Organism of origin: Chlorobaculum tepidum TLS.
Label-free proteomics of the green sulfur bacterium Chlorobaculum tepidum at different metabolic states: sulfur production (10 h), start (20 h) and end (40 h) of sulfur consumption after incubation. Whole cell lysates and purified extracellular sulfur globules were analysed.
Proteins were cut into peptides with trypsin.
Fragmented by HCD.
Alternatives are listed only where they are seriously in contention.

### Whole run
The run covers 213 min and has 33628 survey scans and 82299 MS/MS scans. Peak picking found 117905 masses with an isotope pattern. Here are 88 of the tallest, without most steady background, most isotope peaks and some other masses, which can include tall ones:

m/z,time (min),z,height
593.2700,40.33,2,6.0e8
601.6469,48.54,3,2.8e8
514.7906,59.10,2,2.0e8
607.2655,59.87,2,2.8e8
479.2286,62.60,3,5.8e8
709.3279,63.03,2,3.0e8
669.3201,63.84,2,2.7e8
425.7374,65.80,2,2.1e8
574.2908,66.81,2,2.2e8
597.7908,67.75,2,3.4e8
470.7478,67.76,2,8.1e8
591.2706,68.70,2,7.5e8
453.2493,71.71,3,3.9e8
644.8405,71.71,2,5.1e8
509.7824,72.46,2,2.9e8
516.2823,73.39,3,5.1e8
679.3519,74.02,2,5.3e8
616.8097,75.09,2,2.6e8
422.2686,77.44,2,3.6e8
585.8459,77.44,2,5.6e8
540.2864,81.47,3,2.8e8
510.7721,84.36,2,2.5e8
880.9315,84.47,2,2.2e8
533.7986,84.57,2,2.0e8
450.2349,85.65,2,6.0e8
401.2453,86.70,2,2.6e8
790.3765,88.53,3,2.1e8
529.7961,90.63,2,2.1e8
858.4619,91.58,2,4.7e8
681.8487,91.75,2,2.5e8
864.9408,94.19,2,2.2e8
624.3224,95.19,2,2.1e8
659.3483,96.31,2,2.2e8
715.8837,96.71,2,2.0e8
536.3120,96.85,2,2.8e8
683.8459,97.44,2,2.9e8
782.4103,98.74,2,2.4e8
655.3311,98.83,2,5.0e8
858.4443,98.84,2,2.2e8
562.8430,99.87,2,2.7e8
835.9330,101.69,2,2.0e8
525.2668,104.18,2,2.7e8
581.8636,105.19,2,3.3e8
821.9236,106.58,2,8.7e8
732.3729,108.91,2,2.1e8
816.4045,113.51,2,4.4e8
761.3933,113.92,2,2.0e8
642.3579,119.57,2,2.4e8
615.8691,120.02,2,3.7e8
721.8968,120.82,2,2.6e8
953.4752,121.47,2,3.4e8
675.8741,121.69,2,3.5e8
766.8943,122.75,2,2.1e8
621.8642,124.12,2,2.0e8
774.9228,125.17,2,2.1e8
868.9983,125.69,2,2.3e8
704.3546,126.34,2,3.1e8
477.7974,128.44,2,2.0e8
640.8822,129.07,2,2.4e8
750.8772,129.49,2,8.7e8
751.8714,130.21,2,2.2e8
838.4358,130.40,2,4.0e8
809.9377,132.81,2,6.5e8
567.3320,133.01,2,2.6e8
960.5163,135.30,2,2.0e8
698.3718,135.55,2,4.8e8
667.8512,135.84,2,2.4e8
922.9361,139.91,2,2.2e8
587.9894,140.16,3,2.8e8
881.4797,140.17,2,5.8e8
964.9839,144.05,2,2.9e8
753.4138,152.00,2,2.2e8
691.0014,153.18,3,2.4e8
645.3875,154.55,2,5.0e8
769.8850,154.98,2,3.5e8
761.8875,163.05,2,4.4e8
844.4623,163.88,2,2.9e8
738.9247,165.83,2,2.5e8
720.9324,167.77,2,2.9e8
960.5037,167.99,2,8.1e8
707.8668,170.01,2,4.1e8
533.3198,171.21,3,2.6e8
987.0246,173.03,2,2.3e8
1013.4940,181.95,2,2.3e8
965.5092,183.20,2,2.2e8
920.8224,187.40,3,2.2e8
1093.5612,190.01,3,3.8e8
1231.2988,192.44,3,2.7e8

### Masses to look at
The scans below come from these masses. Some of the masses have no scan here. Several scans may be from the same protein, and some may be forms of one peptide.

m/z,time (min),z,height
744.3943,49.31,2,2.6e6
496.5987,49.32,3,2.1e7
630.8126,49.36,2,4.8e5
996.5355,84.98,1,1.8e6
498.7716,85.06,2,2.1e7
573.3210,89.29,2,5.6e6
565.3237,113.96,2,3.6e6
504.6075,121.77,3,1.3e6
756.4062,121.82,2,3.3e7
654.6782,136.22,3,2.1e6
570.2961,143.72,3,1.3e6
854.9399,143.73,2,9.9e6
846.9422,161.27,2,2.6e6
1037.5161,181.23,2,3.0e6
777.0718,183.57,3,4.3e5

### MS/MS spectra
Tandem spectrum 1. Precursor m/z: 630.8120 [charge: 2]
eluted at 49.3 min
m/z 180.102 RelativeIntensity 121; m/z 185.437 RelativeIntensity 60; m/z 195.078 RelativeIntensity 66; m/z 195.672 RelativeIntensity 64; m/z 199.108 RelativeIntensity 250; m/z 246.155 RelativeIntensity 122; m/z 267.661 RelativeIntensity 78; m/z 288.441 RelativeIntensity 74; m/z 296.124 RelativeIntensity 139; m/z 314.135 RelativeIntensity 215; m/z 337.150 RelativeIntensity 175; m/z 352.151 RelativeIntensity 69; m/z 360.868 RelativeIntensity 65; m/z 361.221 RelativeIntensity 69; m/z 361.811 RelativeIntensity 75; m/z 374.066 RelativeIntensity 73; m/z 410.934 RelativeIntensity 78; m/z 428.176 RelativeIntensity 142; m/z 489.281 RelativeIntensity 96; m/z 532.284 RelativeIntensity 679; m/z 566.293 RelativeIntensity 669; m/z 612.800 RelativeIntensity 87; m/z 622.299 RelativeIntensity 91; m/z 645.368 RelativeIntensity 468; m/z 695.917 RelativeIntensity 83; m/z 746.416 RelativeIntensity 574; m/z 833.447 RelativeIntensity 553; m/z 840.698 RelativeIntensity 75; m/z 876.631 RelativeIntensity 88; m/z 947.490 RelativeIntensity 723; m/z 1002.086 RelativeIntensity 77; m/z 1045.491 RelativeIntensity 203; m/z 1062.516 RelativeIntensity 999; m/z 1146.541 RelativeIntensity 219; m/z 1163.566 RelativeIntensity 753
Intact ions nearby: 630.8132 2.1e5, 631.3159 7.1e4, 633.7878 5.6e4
Matched peaks: 1062.516 (y(10)+); 1163.566 (y(11)+); 947.490 (y(9)+); 532.284 (y(5)+); 746.416 (y(7)+); 833.447 (y(8)+); 645.368 (y(6)+); 199.108 (b(2)+); 1146.541 (y(11)-NH3+); 314.135 (b(3)+); 1045.491 (y(10)-NH3+); 428.176 (b(4)+); 296.124 (b(3)-H2O+); 246.155 (y(2)+); 622.299 (parent-NH3++)
Proposed peptide: PTDNSTLGQTAR
Confidence in the match: confident
From: Glutamate synthase [NADPH] large chain (gltB, Q8KFC6)

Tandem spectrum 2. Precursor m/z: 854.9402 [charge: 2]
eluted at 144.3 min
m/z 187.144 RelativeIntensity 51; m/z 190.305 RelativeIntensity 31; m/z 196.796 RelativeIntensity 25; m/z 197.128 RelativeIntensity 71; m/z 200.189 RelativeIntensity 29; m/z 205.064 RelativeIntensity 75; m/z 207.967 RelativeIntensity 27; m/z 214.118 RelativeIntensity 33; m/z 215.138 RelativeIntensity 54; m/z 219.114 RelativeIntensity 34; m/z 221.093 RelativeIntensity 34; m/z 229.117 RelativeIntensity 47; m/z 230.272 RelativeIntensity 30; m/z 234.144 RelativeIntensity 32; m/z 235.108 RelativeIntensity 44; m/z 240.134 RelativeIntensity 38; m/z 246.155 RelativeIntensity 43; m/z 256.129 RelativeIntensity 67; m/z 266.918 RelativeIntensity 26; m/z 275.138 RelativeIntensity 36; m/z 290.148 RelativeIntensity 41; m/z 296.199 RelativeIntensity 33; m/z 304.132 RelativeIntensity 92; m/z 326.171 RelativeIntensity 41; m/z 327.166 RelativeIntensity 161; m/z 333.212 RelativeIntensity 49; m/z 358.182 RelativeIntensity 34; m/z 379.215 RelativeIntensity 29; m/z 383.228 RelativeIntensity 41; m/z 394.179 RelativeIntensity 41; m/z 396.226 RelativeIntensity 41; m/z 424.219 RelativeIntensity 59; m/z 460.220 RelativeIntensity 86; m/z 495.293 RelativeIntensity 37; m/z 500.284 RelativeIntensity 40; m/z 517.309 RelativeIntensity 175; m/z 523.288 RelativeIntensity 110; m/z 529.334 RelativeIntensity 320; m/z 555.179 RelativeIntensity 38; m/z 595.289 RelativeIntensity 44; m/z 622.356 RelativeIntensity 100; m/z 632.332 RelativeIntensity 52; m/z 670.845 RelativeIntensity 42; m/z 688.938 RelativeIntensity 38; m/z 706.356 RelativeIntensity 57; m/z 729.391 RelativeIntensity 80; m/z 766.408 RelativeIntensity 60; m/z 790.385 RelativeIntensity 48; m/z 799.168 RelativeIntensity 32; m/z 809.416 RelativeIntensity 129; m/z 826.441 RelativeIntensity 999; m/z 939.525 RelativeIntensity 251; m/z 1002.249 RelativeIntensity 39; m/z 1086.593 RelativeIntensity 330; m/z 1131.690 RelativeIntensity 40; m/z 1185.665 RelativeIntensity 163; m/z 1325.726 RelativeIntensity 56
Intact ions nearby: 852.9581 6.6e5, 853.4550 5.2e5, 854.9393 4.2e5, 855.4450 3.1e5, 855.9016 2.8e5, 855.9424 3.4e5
Matched peaks: 826.441 (y(7)+); 1086.593 (y(9)+); 939.525 (y(8)+); 517.309 (y(4)+); 1185.665 (y(10)+); 809.416 (y(7)-NH3+); 304.132 (int(VGM[Oxidation])); 460.220 (b(5)-CH4SO+); 729.391 (y(6)+); 205.064 (int(GM[Oxidation])); 197.128 (int(LT-H2O)); 706.356 (b(7)-CH4SO+); 1325.726 (y(12)-CH4SO+); 215.138 (int(LT)); 632.332 (y(5)+); 187.144 (int(LT-CO)); 229.117 (int(DL)); 394.179 (int(M[Oxidation]VF)); 326.171 (int(PDL)); 500.284 (y(4)-NH3+); 221.093 (b(2)+); 214.118 (int(GVG))
Proposed peptide: YGVGM[Oxidation]VFLPPDLTQR
Confidence in the match: confident
From: Glutamate synthase [NADPH] large chain (gltB, Q8KFC6)

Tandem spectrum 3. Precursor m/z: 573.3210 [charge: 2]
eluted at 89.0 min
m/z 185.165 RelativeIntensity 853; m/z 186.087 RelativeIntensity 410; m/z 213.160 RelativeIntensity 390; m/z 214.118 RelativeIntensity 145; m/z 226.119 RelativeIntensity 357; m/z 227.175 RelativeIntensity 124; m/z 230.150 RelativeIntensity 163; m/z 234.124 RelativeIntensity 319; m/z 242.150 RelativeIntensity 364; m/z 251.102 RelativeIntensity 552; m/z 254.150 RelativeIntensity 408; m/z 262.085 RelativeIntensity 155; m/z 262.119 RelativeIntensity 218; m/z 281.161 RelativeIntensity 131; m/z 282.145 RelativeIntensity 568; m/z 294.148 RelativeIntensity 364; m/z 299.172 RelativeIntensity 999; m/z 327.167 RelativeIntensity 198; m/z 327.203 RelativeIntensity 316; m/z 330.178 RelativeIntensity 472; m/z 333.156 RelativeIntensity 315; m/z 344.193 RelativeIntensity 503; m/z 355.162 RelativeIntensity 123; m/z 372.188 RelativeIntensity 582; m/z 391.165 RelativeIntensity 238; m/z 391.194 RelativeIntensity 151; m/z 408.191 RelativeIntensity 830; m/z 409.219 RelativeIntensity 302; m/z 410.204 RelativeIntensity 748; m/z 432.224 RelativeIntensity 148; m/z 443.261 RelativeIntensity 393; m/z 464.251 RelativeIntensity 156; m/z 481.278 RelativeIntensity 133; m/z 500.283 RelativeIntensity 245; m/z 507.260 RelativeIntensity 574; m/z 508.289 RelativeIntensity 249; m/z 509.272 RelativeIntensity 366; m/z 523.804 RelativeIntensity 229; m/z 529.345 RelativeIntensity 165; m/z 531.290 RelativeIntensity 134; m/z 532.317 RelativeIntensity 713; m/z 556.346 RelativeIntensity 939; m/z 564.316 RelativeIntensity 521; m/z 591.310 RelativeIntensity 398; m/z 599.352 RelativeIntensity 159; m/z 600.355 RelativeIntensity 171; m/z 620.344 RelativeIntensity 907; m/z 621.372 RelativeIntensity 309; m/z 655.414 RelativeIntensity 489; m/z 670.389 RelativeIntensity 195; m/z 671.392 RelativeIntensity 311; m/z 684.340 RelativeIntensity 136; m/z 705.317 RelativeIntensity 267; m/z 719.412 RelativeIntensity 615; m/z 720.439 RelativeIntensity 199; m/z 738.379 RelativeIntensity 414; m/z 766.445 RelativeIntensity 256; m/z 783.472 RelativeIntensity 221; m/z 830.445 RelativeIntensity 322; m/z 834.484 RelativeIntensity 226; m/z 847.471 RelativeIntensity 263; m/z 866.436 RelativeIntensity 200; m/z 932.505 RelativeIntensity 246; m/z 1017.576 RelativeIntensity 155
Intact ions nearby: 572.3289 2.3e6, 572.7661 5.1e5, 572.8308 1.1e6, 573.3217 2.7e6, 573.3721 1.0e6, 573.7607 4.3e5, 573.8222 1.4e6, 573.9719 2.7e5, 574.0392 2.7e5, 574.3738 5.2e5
Matched peaks: 299.172 (b(3)+); 556.346 (y(5)-CH4SO+); 620.344 (y(5)+); 408.191 (y(3)+); 410.204 (b(4)-NH3+); 719.412 (y(6)+); 507.260 (y(4)+); 282.145 (b(3)-NH3+); 564.316 (parent-H2O++); 344.193 (y(3)-CH4SO+); 655.414 (y(6)-CH4SO+); 186.087 (b(2)+); 443.261 (y(4)-CH4SO+); 509.272 (b(5)-NH3+); 294.148 (y(2)+); 242.150 (int(LQ)); 830.445 (y(7)-NH3+); 621.372 (b(6)-H2O+); 409.219 (b(4)-H2O+); 847.471 (y(7)+); 508.289 (b(5)-H2O+); 391.165 (y(3)-NH3+); 834.484 (b(8)-H2O+); 783.472 (y(7)-CH4SO+); 720.439 (b(7)-H2O+); 230.150 (y(2)-CH4SO+); 262.085 (int(NM[Oxidation])); 1017.576 (y(9)+); 214.118 (int(VN)); 281.161 (b(3)-H2O+)
Proposed peptide: QGLQVLVNM[Oxidation]K
Confidence in the match: confident
From: Glutamate synthase [NADPH] large chain (gltB, Q8KFC6)
Apparently also in the isolation window: LVNFAVKPQQ, charge 2, m/z 572.33; its peaks: 213.160 (b(2)+); 327.203 (b(3)+); 372.188 (y(3)+); 500.283 (y(4)+); 599.352 (y(5)+); 670.389 (y(6)+)

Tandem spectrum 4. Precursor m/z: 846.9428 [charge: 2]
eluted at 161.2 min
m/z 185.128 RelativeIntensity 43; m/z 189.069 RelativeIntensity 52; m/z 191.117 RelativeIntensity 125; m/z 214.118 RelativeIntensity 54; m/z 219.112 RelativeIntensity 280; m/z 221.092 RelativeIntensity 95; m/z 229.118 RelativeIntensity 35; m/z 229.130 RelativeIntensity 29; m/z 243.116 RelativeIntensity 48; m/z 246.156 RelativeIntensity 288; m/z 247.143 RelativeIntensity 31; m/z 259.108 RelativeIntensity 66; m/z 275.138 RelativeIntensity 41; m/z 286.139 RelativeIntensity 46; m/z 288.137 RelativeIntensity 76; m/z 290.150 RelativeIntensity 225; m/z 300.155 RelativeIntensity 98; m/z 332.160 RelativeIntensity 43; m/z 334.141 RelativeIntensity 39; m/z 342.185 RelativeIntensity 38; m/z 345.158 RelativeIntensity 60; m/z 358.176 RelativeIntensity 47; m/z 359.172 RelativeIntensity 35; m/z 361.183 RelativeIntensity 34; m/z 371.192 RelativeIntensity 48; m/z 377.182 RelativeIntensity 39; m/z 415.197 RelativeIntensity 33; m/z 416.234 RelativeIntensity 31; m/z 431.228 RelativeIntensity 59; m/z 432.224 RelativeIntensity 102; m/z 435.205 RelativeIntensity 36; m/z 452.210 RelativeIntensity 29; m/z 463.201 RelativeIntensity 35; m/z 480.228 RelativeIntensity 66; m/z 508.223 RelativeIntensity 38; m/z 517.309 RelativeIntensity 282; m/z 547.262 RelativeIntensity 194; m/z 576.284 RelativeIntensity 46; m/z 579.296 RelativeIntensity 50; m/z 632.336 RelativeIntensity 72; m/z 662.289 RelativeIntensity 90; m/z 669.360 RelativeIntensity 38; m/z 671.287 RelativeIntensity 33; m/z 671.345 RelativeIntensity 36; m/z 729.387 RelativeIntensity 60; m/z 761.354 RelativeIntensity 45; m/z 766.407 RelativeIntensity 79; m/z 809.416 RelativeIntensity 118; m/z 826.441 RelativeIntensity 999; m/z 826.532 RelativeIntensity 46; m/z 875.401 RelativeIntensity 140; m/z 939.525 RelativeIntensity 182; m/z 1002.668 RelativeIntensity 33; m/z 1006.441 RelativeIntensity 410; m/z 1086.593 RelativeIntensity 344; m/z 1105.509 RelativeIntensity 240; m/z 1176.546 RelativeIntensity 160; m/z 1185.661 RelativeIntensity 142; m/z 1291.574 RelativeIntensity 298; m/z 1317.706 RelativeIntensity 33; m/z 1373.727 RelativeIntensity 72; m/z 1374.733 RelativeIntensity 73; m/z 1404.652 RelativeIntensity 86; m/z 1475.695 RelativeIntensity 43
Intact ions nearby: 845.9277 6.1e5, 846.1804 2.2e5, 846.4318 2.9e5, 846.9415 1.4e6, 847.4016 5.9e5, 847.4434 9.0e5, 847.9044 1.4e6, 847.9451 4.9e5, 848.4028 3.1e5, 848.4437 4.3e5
Against scan 2, the neutral mass is about 15.99 Da lighter. The peaks in common include scan 2's b(2)+, y(4)+, y(5)+, y(6)+, y(7)+, y(8)+, y(9)+ and y(10)+.
Matched peaks: 826.441 (y(7)+); 1086.593 (y(9)+); 517.309 (y(4)+); 939.525 (y(8)+); 1185.661 (y(10)+); 809.416 (y(7)-NH3+); 221.092 (b(2)+); 288.137 (int(VGM)); 1374.733 (y(12)+ isotope); 632.336 (y(5)+); 1373.727 (y(12)+); 480.228 (a(5)+); 729.387 (y(6)+); 345.158 (int(GVGM)); 214.118 (int(GVG)); 377.182 (b(4)+); 508.223 (b(5)+); 435.205 (int(GMVF)); 359.172 (b(4)-H2O+)
Proposed peptide: YGVGMVFLPPDLTQR
Confidence in the match: confident
From: Glutamate synthase [NADPH] large chain (gltB, Q8KFC6)
Apparently also in the isolation window: FAALDAVMNVDWDAR, charge 2, m/z 847.40; its peaks: 219.112 (b(2)+); 246.156 (y(2)+); 290.150 (b(3)+); 361.183 (y(3)+); 547.262 (y(4)+); 662.289 (y(5)+); 761.354 (y(6)+); 875.401 (y(7)+); 1006.441 (y(8)+); 1105.509 (y(9)+); 1176.546 (y(10)+); 1291.574 (y(11)+); 1404.652 (y(12)+); 1475.695 (y(13)+)

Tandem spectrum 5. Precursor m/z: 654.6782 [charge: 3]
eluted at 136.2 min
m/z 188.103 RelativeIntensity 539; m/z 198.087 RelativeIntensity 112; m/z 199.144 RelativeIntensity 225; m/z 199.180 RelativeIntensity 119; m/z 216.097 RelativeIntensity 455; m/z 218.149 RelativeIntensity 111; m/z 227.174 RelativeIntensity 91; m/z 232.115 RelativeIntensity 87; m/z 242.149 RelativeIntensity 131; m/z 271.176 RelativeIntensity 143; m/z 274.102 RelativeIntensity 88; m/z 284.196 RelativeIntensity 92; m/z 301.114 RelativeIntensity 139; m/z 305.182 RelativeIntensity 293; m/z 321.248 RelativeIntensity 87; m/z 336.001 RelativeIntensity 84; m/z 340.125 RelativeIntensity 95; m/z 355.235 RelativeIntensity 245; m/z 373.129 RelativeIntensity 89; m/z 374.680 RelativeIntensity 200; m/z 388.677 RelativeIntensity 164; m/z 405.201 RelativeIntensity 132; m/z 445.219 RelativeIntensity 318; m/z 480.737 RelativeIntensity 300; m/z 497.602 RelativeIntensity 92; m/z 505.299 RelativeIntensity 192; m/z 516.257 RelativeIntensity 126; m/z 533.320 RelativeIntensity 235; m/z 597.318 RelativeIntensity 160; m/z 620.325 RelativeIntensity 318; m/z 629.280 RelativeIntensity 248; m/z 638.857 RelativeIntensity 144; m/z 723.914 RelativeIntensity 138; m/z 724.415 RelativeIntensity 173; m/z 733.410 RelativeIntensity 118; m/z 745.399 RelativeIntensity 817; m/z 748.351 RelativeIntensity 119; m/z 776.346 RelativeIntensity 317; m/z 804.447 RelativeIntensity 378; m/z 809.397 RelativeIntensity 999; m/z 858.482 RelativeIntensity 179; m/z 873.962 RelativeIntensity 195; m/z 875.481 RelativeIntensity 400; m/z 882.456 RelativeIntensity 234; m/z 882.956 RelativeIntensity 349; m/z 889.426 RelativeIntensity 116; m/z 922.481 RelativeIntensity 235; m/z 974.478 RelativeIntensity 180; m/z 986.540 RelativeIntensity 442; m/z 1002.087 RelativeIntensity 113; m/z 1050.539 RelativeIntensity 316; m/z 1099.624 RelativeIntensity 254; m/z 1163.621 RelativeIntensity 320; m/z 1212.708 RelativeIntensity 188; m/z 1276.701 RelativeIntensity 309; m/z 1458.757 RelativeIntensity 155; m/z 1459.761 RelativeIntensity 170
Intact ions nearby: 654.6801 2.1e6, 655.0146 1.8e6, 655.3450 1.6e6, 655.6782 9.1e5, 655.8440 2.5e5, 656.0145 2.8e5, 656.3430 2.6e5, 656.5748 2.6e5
Matched peaks: 809.397 (y(6)+); 745.399 (y(6)-CH4SO+); 188.103 (a(2)+); 216.097 (b(2)+); 986.540 (y(8)-CH4SO+); 1163.621 (y(9)+); 1050.539 (y(8)+); 1276.701 (y(10)+); 1099.624 (y(9)-CH4SO+); 355.235 (int(LIQ)); 533.320 (y(4)-CH4SO+); 922.481 (y(7)+); 873.962 (y(16)++); 1212.708 (y(10)-CH4SO+); 858.482 (y(7)-CH4SO+); 724.415 (y(12)++ isotope); 597.318 (y(4)+); 638.857 (y(10)++); 301.114 (int(GDGA)); 723.914 (y(12)++); 405.201 (y(6)++); 242.149 (int(AGI)); 198.087 (b(2)-H2O+); 284.196 (int(GIL)); 274.102 (int(TGD))
Proposed peptide: NTGDGAGILIQIPDKFM[Oxidation]R
Confidence in the match: probable
From: Glutamate synthase [NADPH] large chain (gltB, Q8KFC6)
Apparently also in the isolation window: VVPAHHDAFLAAIDTVSAK, charge 3, m/z 654.69; its peaks: 199.144 (b(2)+); 218.149 (y(2)+); 305.182 (y(3)+); 505.299 (y(5)+); 620.325 (y(6)+); 733.410 (y(7)+); 804.447 (y(8)+); 875.481 (y(9)+); 974.478 (b(9)+); 1458.757 (y(14)+)

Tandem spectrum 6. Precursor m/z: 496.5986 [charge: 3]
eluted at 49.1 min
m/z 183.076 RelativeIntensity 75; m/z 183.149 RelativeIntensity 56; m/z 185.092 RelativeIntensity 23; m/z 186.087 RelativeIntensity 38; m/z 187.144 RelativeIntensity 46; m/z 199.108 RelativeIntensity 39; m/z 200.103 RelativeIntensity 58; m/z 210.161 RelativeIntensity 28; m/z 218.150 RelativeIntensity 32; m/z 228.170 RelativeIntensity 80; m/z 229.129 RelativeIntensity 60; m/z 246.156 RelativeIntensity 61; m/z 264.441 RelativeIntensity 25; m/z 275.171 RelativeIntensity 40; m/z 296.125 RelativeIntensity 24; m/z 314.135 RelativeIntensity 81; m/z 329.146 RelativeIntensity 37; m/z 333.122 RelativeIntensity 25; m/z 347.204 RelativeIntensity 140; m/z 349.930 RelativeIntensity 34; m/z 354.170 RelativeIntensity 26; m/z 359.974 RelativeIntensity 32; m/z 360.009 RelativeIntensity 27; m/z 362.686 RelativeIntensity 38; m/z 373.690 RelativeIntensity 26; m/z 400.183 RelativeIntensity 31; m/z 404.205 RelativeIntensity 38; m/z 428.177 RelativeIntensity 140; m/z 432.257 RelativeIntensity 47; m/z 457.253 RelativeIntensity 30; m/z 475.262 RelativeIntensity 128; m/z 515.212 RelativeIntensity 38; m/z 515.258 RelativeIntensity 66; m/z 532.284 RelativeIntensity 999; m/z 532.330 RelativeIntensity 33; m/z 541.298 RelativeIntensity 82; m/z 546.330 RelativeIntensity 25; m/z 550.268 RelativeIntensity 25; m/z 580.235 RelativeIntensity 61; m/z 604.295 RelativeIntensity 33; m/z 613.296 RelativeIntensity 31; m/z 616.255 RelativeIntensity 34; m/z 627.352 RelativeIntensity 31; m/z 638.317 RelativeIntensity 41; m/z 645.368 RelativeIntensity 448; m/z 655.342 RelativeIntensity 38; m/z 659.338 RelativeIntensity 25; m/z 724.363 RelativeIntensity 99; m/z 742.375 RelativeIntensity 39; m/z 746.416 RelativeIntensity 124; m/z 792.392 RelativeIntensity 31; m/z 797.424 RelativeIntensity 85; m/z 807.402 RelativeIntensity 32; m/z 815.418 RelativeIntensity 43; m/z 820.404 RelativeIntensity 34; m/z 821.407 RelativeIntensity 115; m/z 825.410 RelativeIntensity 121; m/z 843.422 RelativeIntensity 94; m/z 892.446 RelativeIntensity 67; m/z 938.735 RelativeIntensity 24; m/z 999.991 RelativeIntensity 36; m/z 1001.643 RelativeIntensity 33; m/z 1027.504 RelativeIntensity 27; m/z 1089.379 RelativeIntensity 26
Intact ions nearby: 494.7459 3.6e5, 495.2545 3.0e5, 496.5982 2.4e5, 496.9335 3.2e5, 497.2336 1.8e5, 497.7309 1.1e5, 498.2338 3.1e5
Compared with scan 1, the neutral mass is about 227.16 Da heavier. The two peak together, so the shorter may have broken off the longer in the ion source. Recurring here: that scan's y(2)+, y(5)+, y(6)+ and y(7)+. Shifted by that mass: scan 1's b(3)+ to 541.298 (b(5)+ here), b(4)+ to 655.342 (b(6)+ here).
Matched peaks: 532.284 (y(5)+); 645.368 (y(6)+); 347.204 (y(3)+); 428.177 (int(PTDN)); 475.262 (y(4)+); 746.416 (y(7)+); 825.410 (b(8)-H2O+); 724.363 (b(7)-H2O+); 843.422 (b(8)+); 541.298 (b(5)+); 314.135 (int(PTD)); 228.170 (b(2)+); 515.258 (y(5)-NH3+); 246.156 (y(2)+); 229.129 (y(2)-NH3+); 638.317 (b(6)-NH3+); 742.375 (b(7)+); 199.108 (int(PT)); 362.686 (b(7)-H2O++); 655.342 (b(6)+); 186.087 (int(GQ)); 515.212 (int(PTDNS)); 616.255 (int(PTDNST)); 627.352 (y(6)-H2O+); 457.253 (y(4)-H2O+); 210.161 (b(2)-H2O+); 296.125 (int(PTD-H2O))
Proposed peptide: KVPTDNSTLGQTAR
Confidence in the match: confident
From: Glutamate synthase [NADPH] large chain (gltB, Q8KFC6)

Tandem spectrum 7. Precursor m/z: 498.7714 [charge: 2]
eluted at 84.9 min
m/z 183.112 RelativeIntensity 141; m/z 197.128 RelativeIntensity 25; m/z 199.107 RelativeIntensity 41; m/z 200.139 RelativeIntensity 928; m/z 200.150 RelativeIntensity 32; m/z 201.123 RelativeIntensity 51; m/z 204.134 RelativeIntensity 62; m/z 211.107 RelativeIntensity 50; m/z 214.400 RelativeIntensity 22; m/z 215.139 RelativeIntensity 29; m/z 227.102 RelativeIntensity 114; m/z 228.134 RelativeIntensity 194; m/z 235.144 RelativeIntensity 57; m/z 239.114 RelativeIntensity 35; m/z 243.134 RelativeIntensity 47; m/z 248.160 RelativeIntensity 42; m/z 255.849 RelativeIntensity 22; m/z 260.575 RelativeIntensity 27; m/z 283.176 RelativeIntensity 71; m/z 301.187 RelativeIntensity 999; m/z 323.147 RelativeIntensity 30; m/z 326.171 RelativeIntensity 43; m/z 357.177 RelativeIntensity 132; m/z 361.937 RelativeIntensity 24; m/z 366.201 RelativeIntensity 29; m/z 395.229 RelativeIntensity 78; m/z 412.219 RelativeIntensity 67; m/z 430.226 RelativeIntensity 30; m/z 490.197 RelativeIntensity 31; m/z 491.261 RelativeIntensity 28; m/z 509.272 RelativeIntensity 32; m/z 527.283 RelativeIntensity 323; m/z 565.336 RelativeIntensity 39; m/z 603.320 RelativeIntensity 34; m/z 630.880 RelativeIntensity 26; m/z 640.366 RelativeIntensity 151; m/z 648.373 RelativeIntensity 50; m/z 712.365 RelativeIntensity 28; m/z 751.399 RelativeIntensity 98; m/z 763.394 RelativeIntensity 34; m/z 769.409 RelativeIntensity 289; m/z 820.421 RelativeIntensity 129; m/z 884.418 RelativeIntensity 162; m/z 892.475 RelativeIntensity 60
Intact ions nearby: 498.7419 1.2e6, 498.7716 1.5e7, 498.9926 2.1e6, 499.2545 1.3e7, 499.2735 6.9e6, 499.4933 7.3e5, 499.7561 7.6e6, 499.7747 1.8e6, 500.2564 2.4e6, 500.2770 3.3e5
Matched peaks: 301.187 (y(3)+); 200.139 (a(2)+); 527.283 (y(5)+); 769.409 (y(7)+); 228.134 (b(2)+); 640.366 (y(6)+); 357.177 (b(3)+); 227.102 (int(PE)); 751.399 (y(7)-H2O+); 283.176 (y(3)-H2O+); 412.219 (y(4)-H2O+); 204.134 (y(2)+); 211.107 (b(2)-NH3+); 243.134 (int(IE)); 199.107 (int(PE-CO)); 509.272 (y(5)-H2O+); 430.226 (y(4)+); 215.139 (int(IE-CO))
Proposed peptide: NIELPEPGK
Confidence in the match: confident
From: Glutamate synthase [NADPH] large chain (gltB, Q8KFC6)
Apparently also in the isolation window: IGDM[Oxidation]GLFTK, charge 2, m/z 499.25; its peaks: 248.160 (y(2)+); 395.229 (y(3)+); 490.197 (b(5)+); 565.336 (y(5)+); 712.365 (y(6)+); 884.418 (y(8)+)

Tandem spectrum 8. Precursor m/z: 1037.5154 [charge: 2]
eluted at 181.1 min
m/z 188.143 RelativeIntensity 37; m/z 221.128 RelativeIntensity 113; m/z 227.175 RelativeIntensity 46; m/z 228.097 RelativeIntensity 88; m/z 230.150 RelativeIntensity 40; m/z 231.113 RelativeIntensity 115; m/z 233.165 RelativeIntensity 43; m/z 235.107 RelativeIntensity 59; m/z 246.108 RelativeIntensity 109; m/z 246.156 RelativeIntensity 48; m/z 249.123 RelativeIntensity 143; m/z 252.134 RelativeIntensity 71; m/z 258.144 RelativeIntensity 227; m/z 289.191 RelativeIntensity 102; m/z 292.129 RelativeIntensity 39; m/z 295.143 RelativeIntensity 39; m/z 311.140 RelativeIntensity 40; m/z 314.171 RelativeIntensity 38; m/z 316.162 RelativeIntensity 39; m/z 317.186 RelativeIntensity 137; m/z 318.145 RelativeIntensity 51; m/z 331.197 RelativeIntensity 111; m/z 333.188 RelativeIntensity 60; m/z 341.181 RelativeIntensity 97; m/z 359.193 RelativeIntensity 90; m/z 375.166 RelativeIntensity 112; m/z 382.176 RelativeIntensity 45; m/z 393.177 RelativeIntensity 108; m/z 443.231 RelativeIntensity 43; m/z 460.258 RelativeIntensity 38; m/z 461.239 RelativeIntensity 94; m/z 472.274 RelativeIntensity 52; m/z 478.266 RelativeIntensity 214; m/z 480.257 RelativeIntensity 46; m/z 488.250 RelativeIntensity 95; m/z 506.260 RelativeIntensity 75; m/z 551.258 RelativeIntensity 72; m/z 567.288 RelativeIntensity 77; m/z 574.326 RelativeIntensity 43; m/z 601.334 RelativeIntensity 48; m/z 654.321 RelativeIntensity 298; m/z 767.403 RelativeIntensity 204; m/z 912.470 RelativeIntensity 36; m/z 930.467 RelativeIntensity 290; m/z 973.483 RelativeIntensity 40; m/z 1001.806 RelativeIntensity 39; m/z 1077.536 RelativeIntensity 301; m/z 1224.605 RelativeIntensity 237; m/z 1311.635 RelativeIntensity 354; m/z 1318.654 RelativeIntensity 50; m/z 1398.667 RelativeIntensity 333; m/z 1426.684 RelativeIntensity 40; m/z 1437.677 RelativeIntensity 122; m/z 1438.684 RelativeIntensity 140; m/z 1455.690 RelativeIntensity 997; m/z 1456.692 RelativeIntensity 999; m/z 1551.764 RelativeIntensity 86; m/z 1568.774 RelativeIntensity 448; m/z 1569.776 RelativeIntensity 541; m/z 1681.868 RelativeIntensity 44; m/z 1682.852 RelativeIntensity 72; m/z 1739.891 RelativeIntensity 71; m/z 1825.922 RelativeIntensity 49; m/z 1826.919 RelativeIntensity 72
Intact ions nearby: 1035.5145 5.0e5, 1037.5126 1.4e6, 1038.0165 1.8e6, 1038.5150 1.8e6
Matched peaks: 1456.692 (y(13)+ isotope); 1455.690 (y(13)+); 1569.776 (y(14)+ isotope); 1568.774 (y(14)+); 1311.635 (y(11)+); 1398.667 (y(12)+); 1077.536 (y(9)+); 654.321 (y(6)+); 930.467 (y(8)+); 1224.605 (y(10)+); 258.144 (int(SGL)); 478.266 (a(5)+); 767.403 (y(7)+); 249.123 (b(2)+); 1438.684 (y(13)-H2O+ isotope); 1437.677 (y(13)-H2O+); 231.113 (b(2)-H2O+); 221.128 (a(2)+); 375.166 (b(4)-H2O+); 246.108 (int(TSG)); 393.177 (b(4)+); 488.250 (b(5)-H2O+); 359.193 (int(TSGL)); 228.097 (int(TSG-H2O)); 567.288 (y(5)+); 506.260 (b(5)+); 1826.919 (y(17)+ isotope); 333.188 (y(3)+); 235.107 (int(SF)); 318.145 (b(3)-H2O+); 1825.922 (y(17)+); 246.156 (y(2)+); 601.334 (b(6)-H2O+); 480.257 (y(4)+); 227.175 (int(LL)); 382.176 (int(SFF)); 1681.868 (y(15)+); 311.140 (int(FY)); 316.162 (y(3)-NH3+); 295.143 (int(FF))
Proposed peptide: FTSGLLGSSFFYISSFSAR
Confidence in the match: confident
From: Glutamate synthase [NADPH] large chain (gltB, Q8KFC6)

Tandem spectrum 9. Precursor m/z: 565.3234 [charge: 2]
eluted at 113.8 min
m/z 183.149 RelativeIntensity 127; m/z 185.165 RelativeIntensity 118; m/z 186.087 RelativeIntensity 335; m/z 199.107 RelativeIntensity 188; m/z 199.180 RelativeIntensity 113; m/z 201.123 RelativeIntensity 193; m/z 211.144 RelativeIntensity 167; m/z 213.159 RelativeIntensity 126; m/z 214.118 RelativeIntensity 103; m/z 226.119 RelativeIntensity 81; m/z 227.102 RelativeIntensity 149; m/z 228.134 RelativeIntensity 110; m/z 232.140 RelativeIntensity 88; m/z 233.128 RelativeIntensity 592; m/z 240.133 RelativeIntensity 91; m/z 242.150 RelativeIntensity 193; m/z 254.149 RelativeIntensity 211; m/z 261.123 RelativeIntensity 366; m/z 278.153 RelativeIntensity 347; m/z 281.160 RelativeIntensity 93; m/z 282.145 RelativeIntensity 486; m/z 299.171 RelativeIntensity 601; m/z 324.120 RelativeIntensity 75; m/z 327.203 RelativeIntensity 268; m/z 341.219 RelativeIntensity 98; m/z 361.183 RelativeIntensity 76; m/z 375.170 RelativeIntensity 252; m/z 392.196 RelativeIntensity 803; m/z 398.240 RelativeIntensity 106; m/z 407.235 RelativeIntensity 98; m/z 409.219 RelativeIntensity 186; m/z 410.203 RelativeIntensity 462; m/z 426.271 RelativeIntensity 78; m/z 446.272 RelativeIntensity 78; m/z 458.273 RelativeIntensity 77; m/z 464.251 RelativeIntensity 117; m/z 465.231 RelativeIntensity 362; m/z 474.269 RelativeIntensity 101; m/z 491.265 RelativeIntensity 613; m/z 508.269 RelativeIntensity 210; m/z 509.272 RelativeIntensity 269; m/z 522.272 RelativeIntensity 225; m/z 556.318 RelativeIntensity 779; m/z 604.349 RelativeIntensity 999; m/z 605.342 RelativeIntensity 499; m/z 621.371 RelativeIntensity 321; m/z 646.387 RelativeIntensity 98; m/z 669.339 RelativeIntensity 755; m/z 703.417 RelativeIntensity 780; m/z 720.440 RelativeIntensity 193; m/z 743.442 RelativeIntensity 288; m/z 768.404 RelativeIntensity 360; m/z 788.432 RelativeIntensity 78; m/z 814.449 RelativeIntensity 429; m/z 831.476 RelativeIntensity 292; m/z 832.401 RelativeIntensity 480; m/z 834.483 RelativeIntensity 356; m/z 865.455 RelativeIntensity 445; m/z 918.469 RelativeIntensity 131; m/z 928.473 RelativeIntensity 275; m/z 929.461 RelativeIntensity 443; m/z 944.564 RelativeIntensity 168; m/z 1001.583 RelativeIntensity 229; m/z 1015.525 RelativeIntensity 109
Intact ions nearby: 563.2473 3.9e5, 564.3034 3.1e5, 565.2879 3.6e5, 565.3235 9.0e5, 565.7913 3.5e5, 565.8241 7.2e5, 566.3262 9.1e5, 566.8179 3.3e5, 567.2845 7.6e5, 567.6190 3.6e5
Relative to scan 3, the neutral mass is about 16.00 Da lighter. Recurring here: scan 3's b(2)+ and b(3)+. Moved by the same mass: that scan's y(2)+ to 278.153, y(3)+ to 392.196, y(4)+ to 491.265, y(5)+ to 604.349, y(6)+ to 703.417.
Matched peaks: 604.349 (y(5)+); 392.196 (y(3)+); 703.417 (y(6)+); 556.318 (parent-H2O++); 491.265 (y(4)+); 299.171 (b(3)+); 282.145 (b(3)-NH3+); 410.203 (b(4)-NH3+); 814.449 (y(7)-NH3+); 261.123 (y(2)-NH3+); 834.483 (b(8)-H2O+); 278.153 (y(2)+); 186.087 (b(2)+); 621.371 (b(6)-H2O+); 831.476 (y(7)+); 509.272 (b(5)-NH3+); 327.203 (int(LVN)); 375.170 (y(3)-NH3+); 1001.583 (y(9)+); 720.440 (b(7)-H2O+); 242.150 (int(LQ)); 409.219 (b(4)-H2O+); 944.564 (y(8)+); 213.159 (int(VL)); 185.165 (int(VL-CO)); 228.134 (int(QV)); 398.240 (int(GLQV)); 214.118 (int(VN)); 341.219 (int(LQV)); 281.160 (b(3)-H2O+); 426.271 (int(VLVN))
Proposed peptide: QGLQVLVNMK
Confidence in the match: confident
From: Glutamate synthase [NADPH] large chain (gltB, Q8KFC6)
Apparently also in the isolation window: SLPYFIM[Oxidation]SR, charge 2, m/z 565.29; its peaks: 201.123 (b(2)+); 522.272 (y(4)+); 669.339 (y(5)+); 832.401 (y(6)+); 929.461 (y(7)+)

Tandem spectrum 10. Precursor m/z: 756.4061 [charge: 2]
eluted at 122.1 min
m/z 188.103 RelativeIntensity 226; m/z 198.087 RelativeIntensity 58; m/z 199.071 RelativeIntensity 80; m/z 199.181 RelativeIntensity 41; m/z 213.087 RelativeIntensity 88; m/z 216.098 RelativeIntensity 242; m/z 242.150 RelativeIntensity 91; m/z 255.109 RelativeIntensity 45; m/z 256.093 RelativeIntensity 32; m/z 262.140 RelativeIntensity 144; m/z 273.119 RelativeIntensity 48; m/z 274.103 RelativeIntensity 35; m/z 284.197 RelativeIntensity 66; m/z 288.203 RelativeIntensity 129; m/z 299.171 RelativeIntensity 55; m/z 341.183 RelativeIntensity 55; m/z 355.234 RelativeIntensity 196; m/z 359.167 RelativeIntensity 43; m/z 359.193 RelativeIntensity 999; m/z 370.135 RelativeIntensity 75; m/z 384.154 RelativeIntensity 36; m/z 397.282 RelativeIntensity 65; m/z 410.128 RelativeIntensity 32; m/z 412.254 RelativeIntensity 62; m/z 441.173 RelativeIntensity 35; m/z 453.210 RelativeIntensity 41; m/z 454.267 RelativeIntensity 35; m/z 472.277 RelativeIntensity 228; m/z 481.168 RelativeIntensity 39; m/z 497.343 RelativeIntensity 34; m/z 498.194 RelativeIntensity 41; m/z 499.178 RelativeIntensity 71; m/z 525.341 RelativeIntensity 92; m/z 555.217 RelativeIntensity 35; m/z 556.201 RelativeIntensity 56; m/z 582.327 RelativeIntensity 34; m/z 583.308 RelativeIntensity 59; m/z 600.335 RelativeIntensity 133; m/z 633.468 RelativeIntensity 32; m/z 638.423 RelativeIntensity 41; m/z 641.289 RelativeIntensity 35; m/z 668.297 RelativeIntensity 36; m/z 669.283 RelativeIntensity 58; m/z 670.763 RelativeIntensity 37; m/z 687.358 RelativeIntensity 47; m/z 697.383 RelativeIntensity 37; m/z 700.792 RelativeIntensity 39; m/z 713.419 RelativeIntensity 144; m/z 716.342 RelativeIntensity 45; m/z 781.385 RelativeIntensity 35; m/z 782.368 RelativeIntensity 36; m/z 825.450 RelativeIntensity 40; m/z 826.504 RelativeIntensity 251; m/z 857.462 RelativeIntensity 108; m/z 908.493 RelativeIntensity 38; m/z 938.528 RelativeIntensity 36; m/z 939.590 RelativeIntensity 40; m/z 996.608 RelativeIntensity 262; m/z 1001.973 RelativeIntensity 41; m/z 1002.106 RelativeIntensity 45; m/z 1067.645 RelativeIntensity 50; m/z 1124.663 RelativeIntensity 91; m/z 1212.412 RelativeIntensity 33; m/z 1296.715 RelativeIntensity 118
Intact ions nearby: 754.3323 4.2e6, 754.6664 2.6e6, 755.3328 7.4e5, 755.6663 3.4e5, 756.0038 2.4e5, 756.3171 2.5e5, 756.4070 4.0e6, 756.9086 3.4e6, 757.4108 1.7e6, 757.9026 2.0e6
Against scan 5, the neutral mass is about 450.22 Da lighter. Shared peaks include scan 5's b(2)+. Shifted by that mass: that scan's y(7)+ to 472.277 (y(4)+ here), y(8)+ to 600.335 (y(5)+ here), y(9)+ to 713.419 (y(6)+ here), y(10)+ to 826.504 (y(7)+ here).
Matched peaks: 359.193 (y(3)+); 996.608 (y(9)+); 826.504 (y(7)+); 216.098 (b(2)+); 472.277 (y(4)+); 188.103 (a(2)+); 355.234 (int(LIQ)); 713.419 (y(6)+); 262.140 (y(2)+); 600.335 (y(5)+); 1296.715 (y(13)+); 1124.663 (y(11)+); 242.150 (int(IQ)); 213.087 (int(PD)); 199.071 (b(2)-NH3+); 370.135 (b(4)-H2O+); 499.178 (b(6)-NH3+); 284.197 (int(GIL)); 397.282 (int(GILI)); 583.308 (y(5)-NH3+); 669.283 (b(8)-NH3+); 198.087 (b(2)-H2O+); 556.201 (b(7)-NH3+); 299.171 (int(GAGI)); 341.183 (y(3)-H2O+); 1067.645 (y(10)+); 273.119 (b(3)+); 255.109 (b(3)-H2O+); 498.194 (b(6)-H2O+); 939.590 (y(8)+); 668.297 (b(8)-H2O+); 782.368 (b(9)-NH3+); 555.217 (b(7)-H2O+); 781.385 (b(9)-H2O+); 274.103 (int(TGD)); 454.267 (y(4)-H2O+); 582.327 (y(5)-H2O+); 256.093 (b(3)-NH3+)
Proposed peptide: NTGDGAGILIQIPDK
Confidence in the match: confident
From: Glutamate synthase [NADPH] large chain (gltB, Q8KFC6)

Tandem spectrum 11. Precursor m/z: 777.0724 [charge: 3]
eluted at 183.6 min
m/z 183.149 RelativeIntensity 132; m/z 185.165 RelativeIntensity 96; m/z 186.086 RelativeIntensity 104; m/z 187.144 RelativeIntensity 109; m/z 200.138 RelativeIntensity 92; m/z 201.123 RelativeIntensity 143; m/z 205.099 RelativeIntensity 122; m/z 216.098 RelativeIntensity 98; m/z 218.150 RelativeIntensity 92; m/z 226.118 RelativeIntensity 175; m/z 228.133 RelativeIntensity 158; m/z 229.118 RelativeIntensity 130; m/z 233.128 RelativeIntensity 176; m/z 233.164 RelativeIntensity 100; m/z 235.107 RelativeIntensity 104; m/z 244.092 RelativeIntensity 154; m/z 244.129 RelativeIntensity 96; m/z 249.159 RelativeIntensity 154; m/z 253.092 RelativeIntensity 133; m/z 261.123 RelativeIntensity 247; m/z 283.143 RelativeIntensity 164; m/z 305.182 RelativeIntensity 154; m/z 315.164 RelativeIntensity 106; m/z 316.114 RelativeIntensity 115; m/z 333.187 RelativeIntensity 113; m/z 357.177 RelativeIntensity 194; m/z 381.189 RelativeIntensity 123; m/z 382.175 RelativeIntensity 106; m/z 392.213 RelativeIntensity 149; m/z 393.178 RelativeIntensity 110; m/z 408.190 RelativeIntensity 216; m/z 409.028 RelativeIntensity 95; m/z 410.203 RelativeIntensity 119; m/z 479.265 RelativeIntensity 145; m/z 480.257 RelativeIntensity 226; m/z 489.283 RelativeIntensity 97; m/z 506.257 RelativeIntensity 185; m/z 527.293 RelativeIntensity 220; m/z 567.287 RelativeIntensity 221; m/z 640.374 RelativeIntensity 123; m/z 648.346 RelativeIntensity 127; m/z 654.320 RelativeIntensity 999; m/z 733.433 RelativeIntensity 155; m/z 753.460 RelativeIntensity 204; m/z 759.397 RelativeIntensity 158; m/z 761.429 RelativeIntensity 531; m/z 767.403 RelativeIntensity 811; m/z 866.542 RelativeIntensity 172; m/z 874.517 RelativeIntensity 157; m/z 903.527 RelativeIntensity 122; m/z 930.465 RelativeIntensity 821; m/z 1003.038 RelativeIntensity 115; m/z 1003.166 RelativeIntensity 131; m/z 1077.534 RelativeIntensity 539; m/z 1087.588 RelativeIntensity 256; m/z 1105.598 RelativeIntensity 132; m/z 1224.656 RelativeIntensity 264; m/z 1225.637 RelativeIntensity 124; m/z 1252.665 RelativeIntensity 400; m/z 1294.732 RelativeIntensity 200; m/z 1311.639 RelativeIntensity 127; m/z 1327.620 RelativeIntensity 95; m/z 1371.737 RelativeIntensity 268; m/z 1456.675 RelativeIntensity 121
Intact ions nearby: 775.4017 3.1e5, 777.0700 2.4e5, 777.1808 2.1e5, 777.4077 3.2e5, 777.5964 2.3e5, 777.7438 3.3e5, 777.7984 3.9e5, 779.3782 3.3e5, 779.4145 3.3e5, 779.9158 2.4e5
Against scan 8, this peptide measures about 255.18 Da heavier. Shared peaks include scan 8's y(3)+, y(4)+, y(5)+, y(6)+, y(7)+, y(8)+, y(9)+ and y(11)+. Moved by the same mass: scan 8's b(4)+ to 648.346 (b(6)+ here), b(5)+ to 761.429 (b(7)+ here).
Matched peaks: 654.320 (y(6)+); 930.465 (y(8)+); 767.403 (y(7)+); 1077.534 (y(9)+); 761.429 (b(7)+); 1252.665 (b(12)+); 1087.588 (b(11)-H2O+); 480.257 (y(4)+); 567.287 (y(5)+); 874.517 (b(8)+); 733.433 (a(7)+); 201.123 (int(IS)); 1105.598 (b(11)+); 648.346 (b(6)+); 1311.639 (y(11)+); 333.187 (y(3)+); 393.178 (int(FTSG)); 382.175 (int(SFF)); 235.107 (int(SF))
Proposed peptide: VRFTSGLLGSSFFYISSFSAR
Confidence in the match: confident
From: Glutamate synthase [NADPH] large chain (gltB, Q8KFC6)

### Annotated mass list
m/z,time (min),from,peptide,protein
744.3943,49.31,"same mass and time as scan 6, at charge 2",KVPTDNSTLGQTAR,gltB
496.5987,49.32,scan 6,KVPTDNSTLGQTAR,gltB
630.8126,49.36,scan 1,PTDNSTLGQTAR,gltB
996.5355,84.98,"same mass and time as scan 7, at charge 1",NIELPEPGK,gltB
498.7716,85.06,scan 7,NIELPEPGK,gltB
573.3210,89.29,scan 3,QGLQVLVNM[Oxidation]K,gltB
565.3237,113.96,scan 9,QGLQVLVNMK,gltB
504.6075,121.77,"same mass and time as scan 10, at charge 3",NTGDGAGILIQIPDK,gltB
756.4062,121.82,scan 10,NTGDGAGILIQIPDK,gltB
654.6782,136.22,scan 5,NTGDGAGILIQIPDKFM[Oxidation]R,gltB
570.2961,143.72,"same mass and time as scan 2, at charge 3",YGVGM[Oxidation]VFLPPDLTQR,gltB
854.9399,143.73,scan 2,YGVGM[Oxidation]VFLPPDLTQR,gltB
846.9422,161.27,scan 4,YGVGMVFLPPDLTQR,gltB
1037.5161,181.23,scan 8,FTSGLLGSSFFYISSFSAR,gltB
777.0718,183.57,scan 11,VRFTSGLLGSSFFYISSFSAR,gltB

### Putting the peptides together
- Scans 1, 2, 3, 4, 5, 6, 7, 8, 9, 10 and 11: 9 peptides of Glutamate synthase [NADPH] large chain (gltB, Q8KFC6). These scans cover residues 42-51, 61-78, 85-108, 131-144 and 182-202 of its 1538 residues.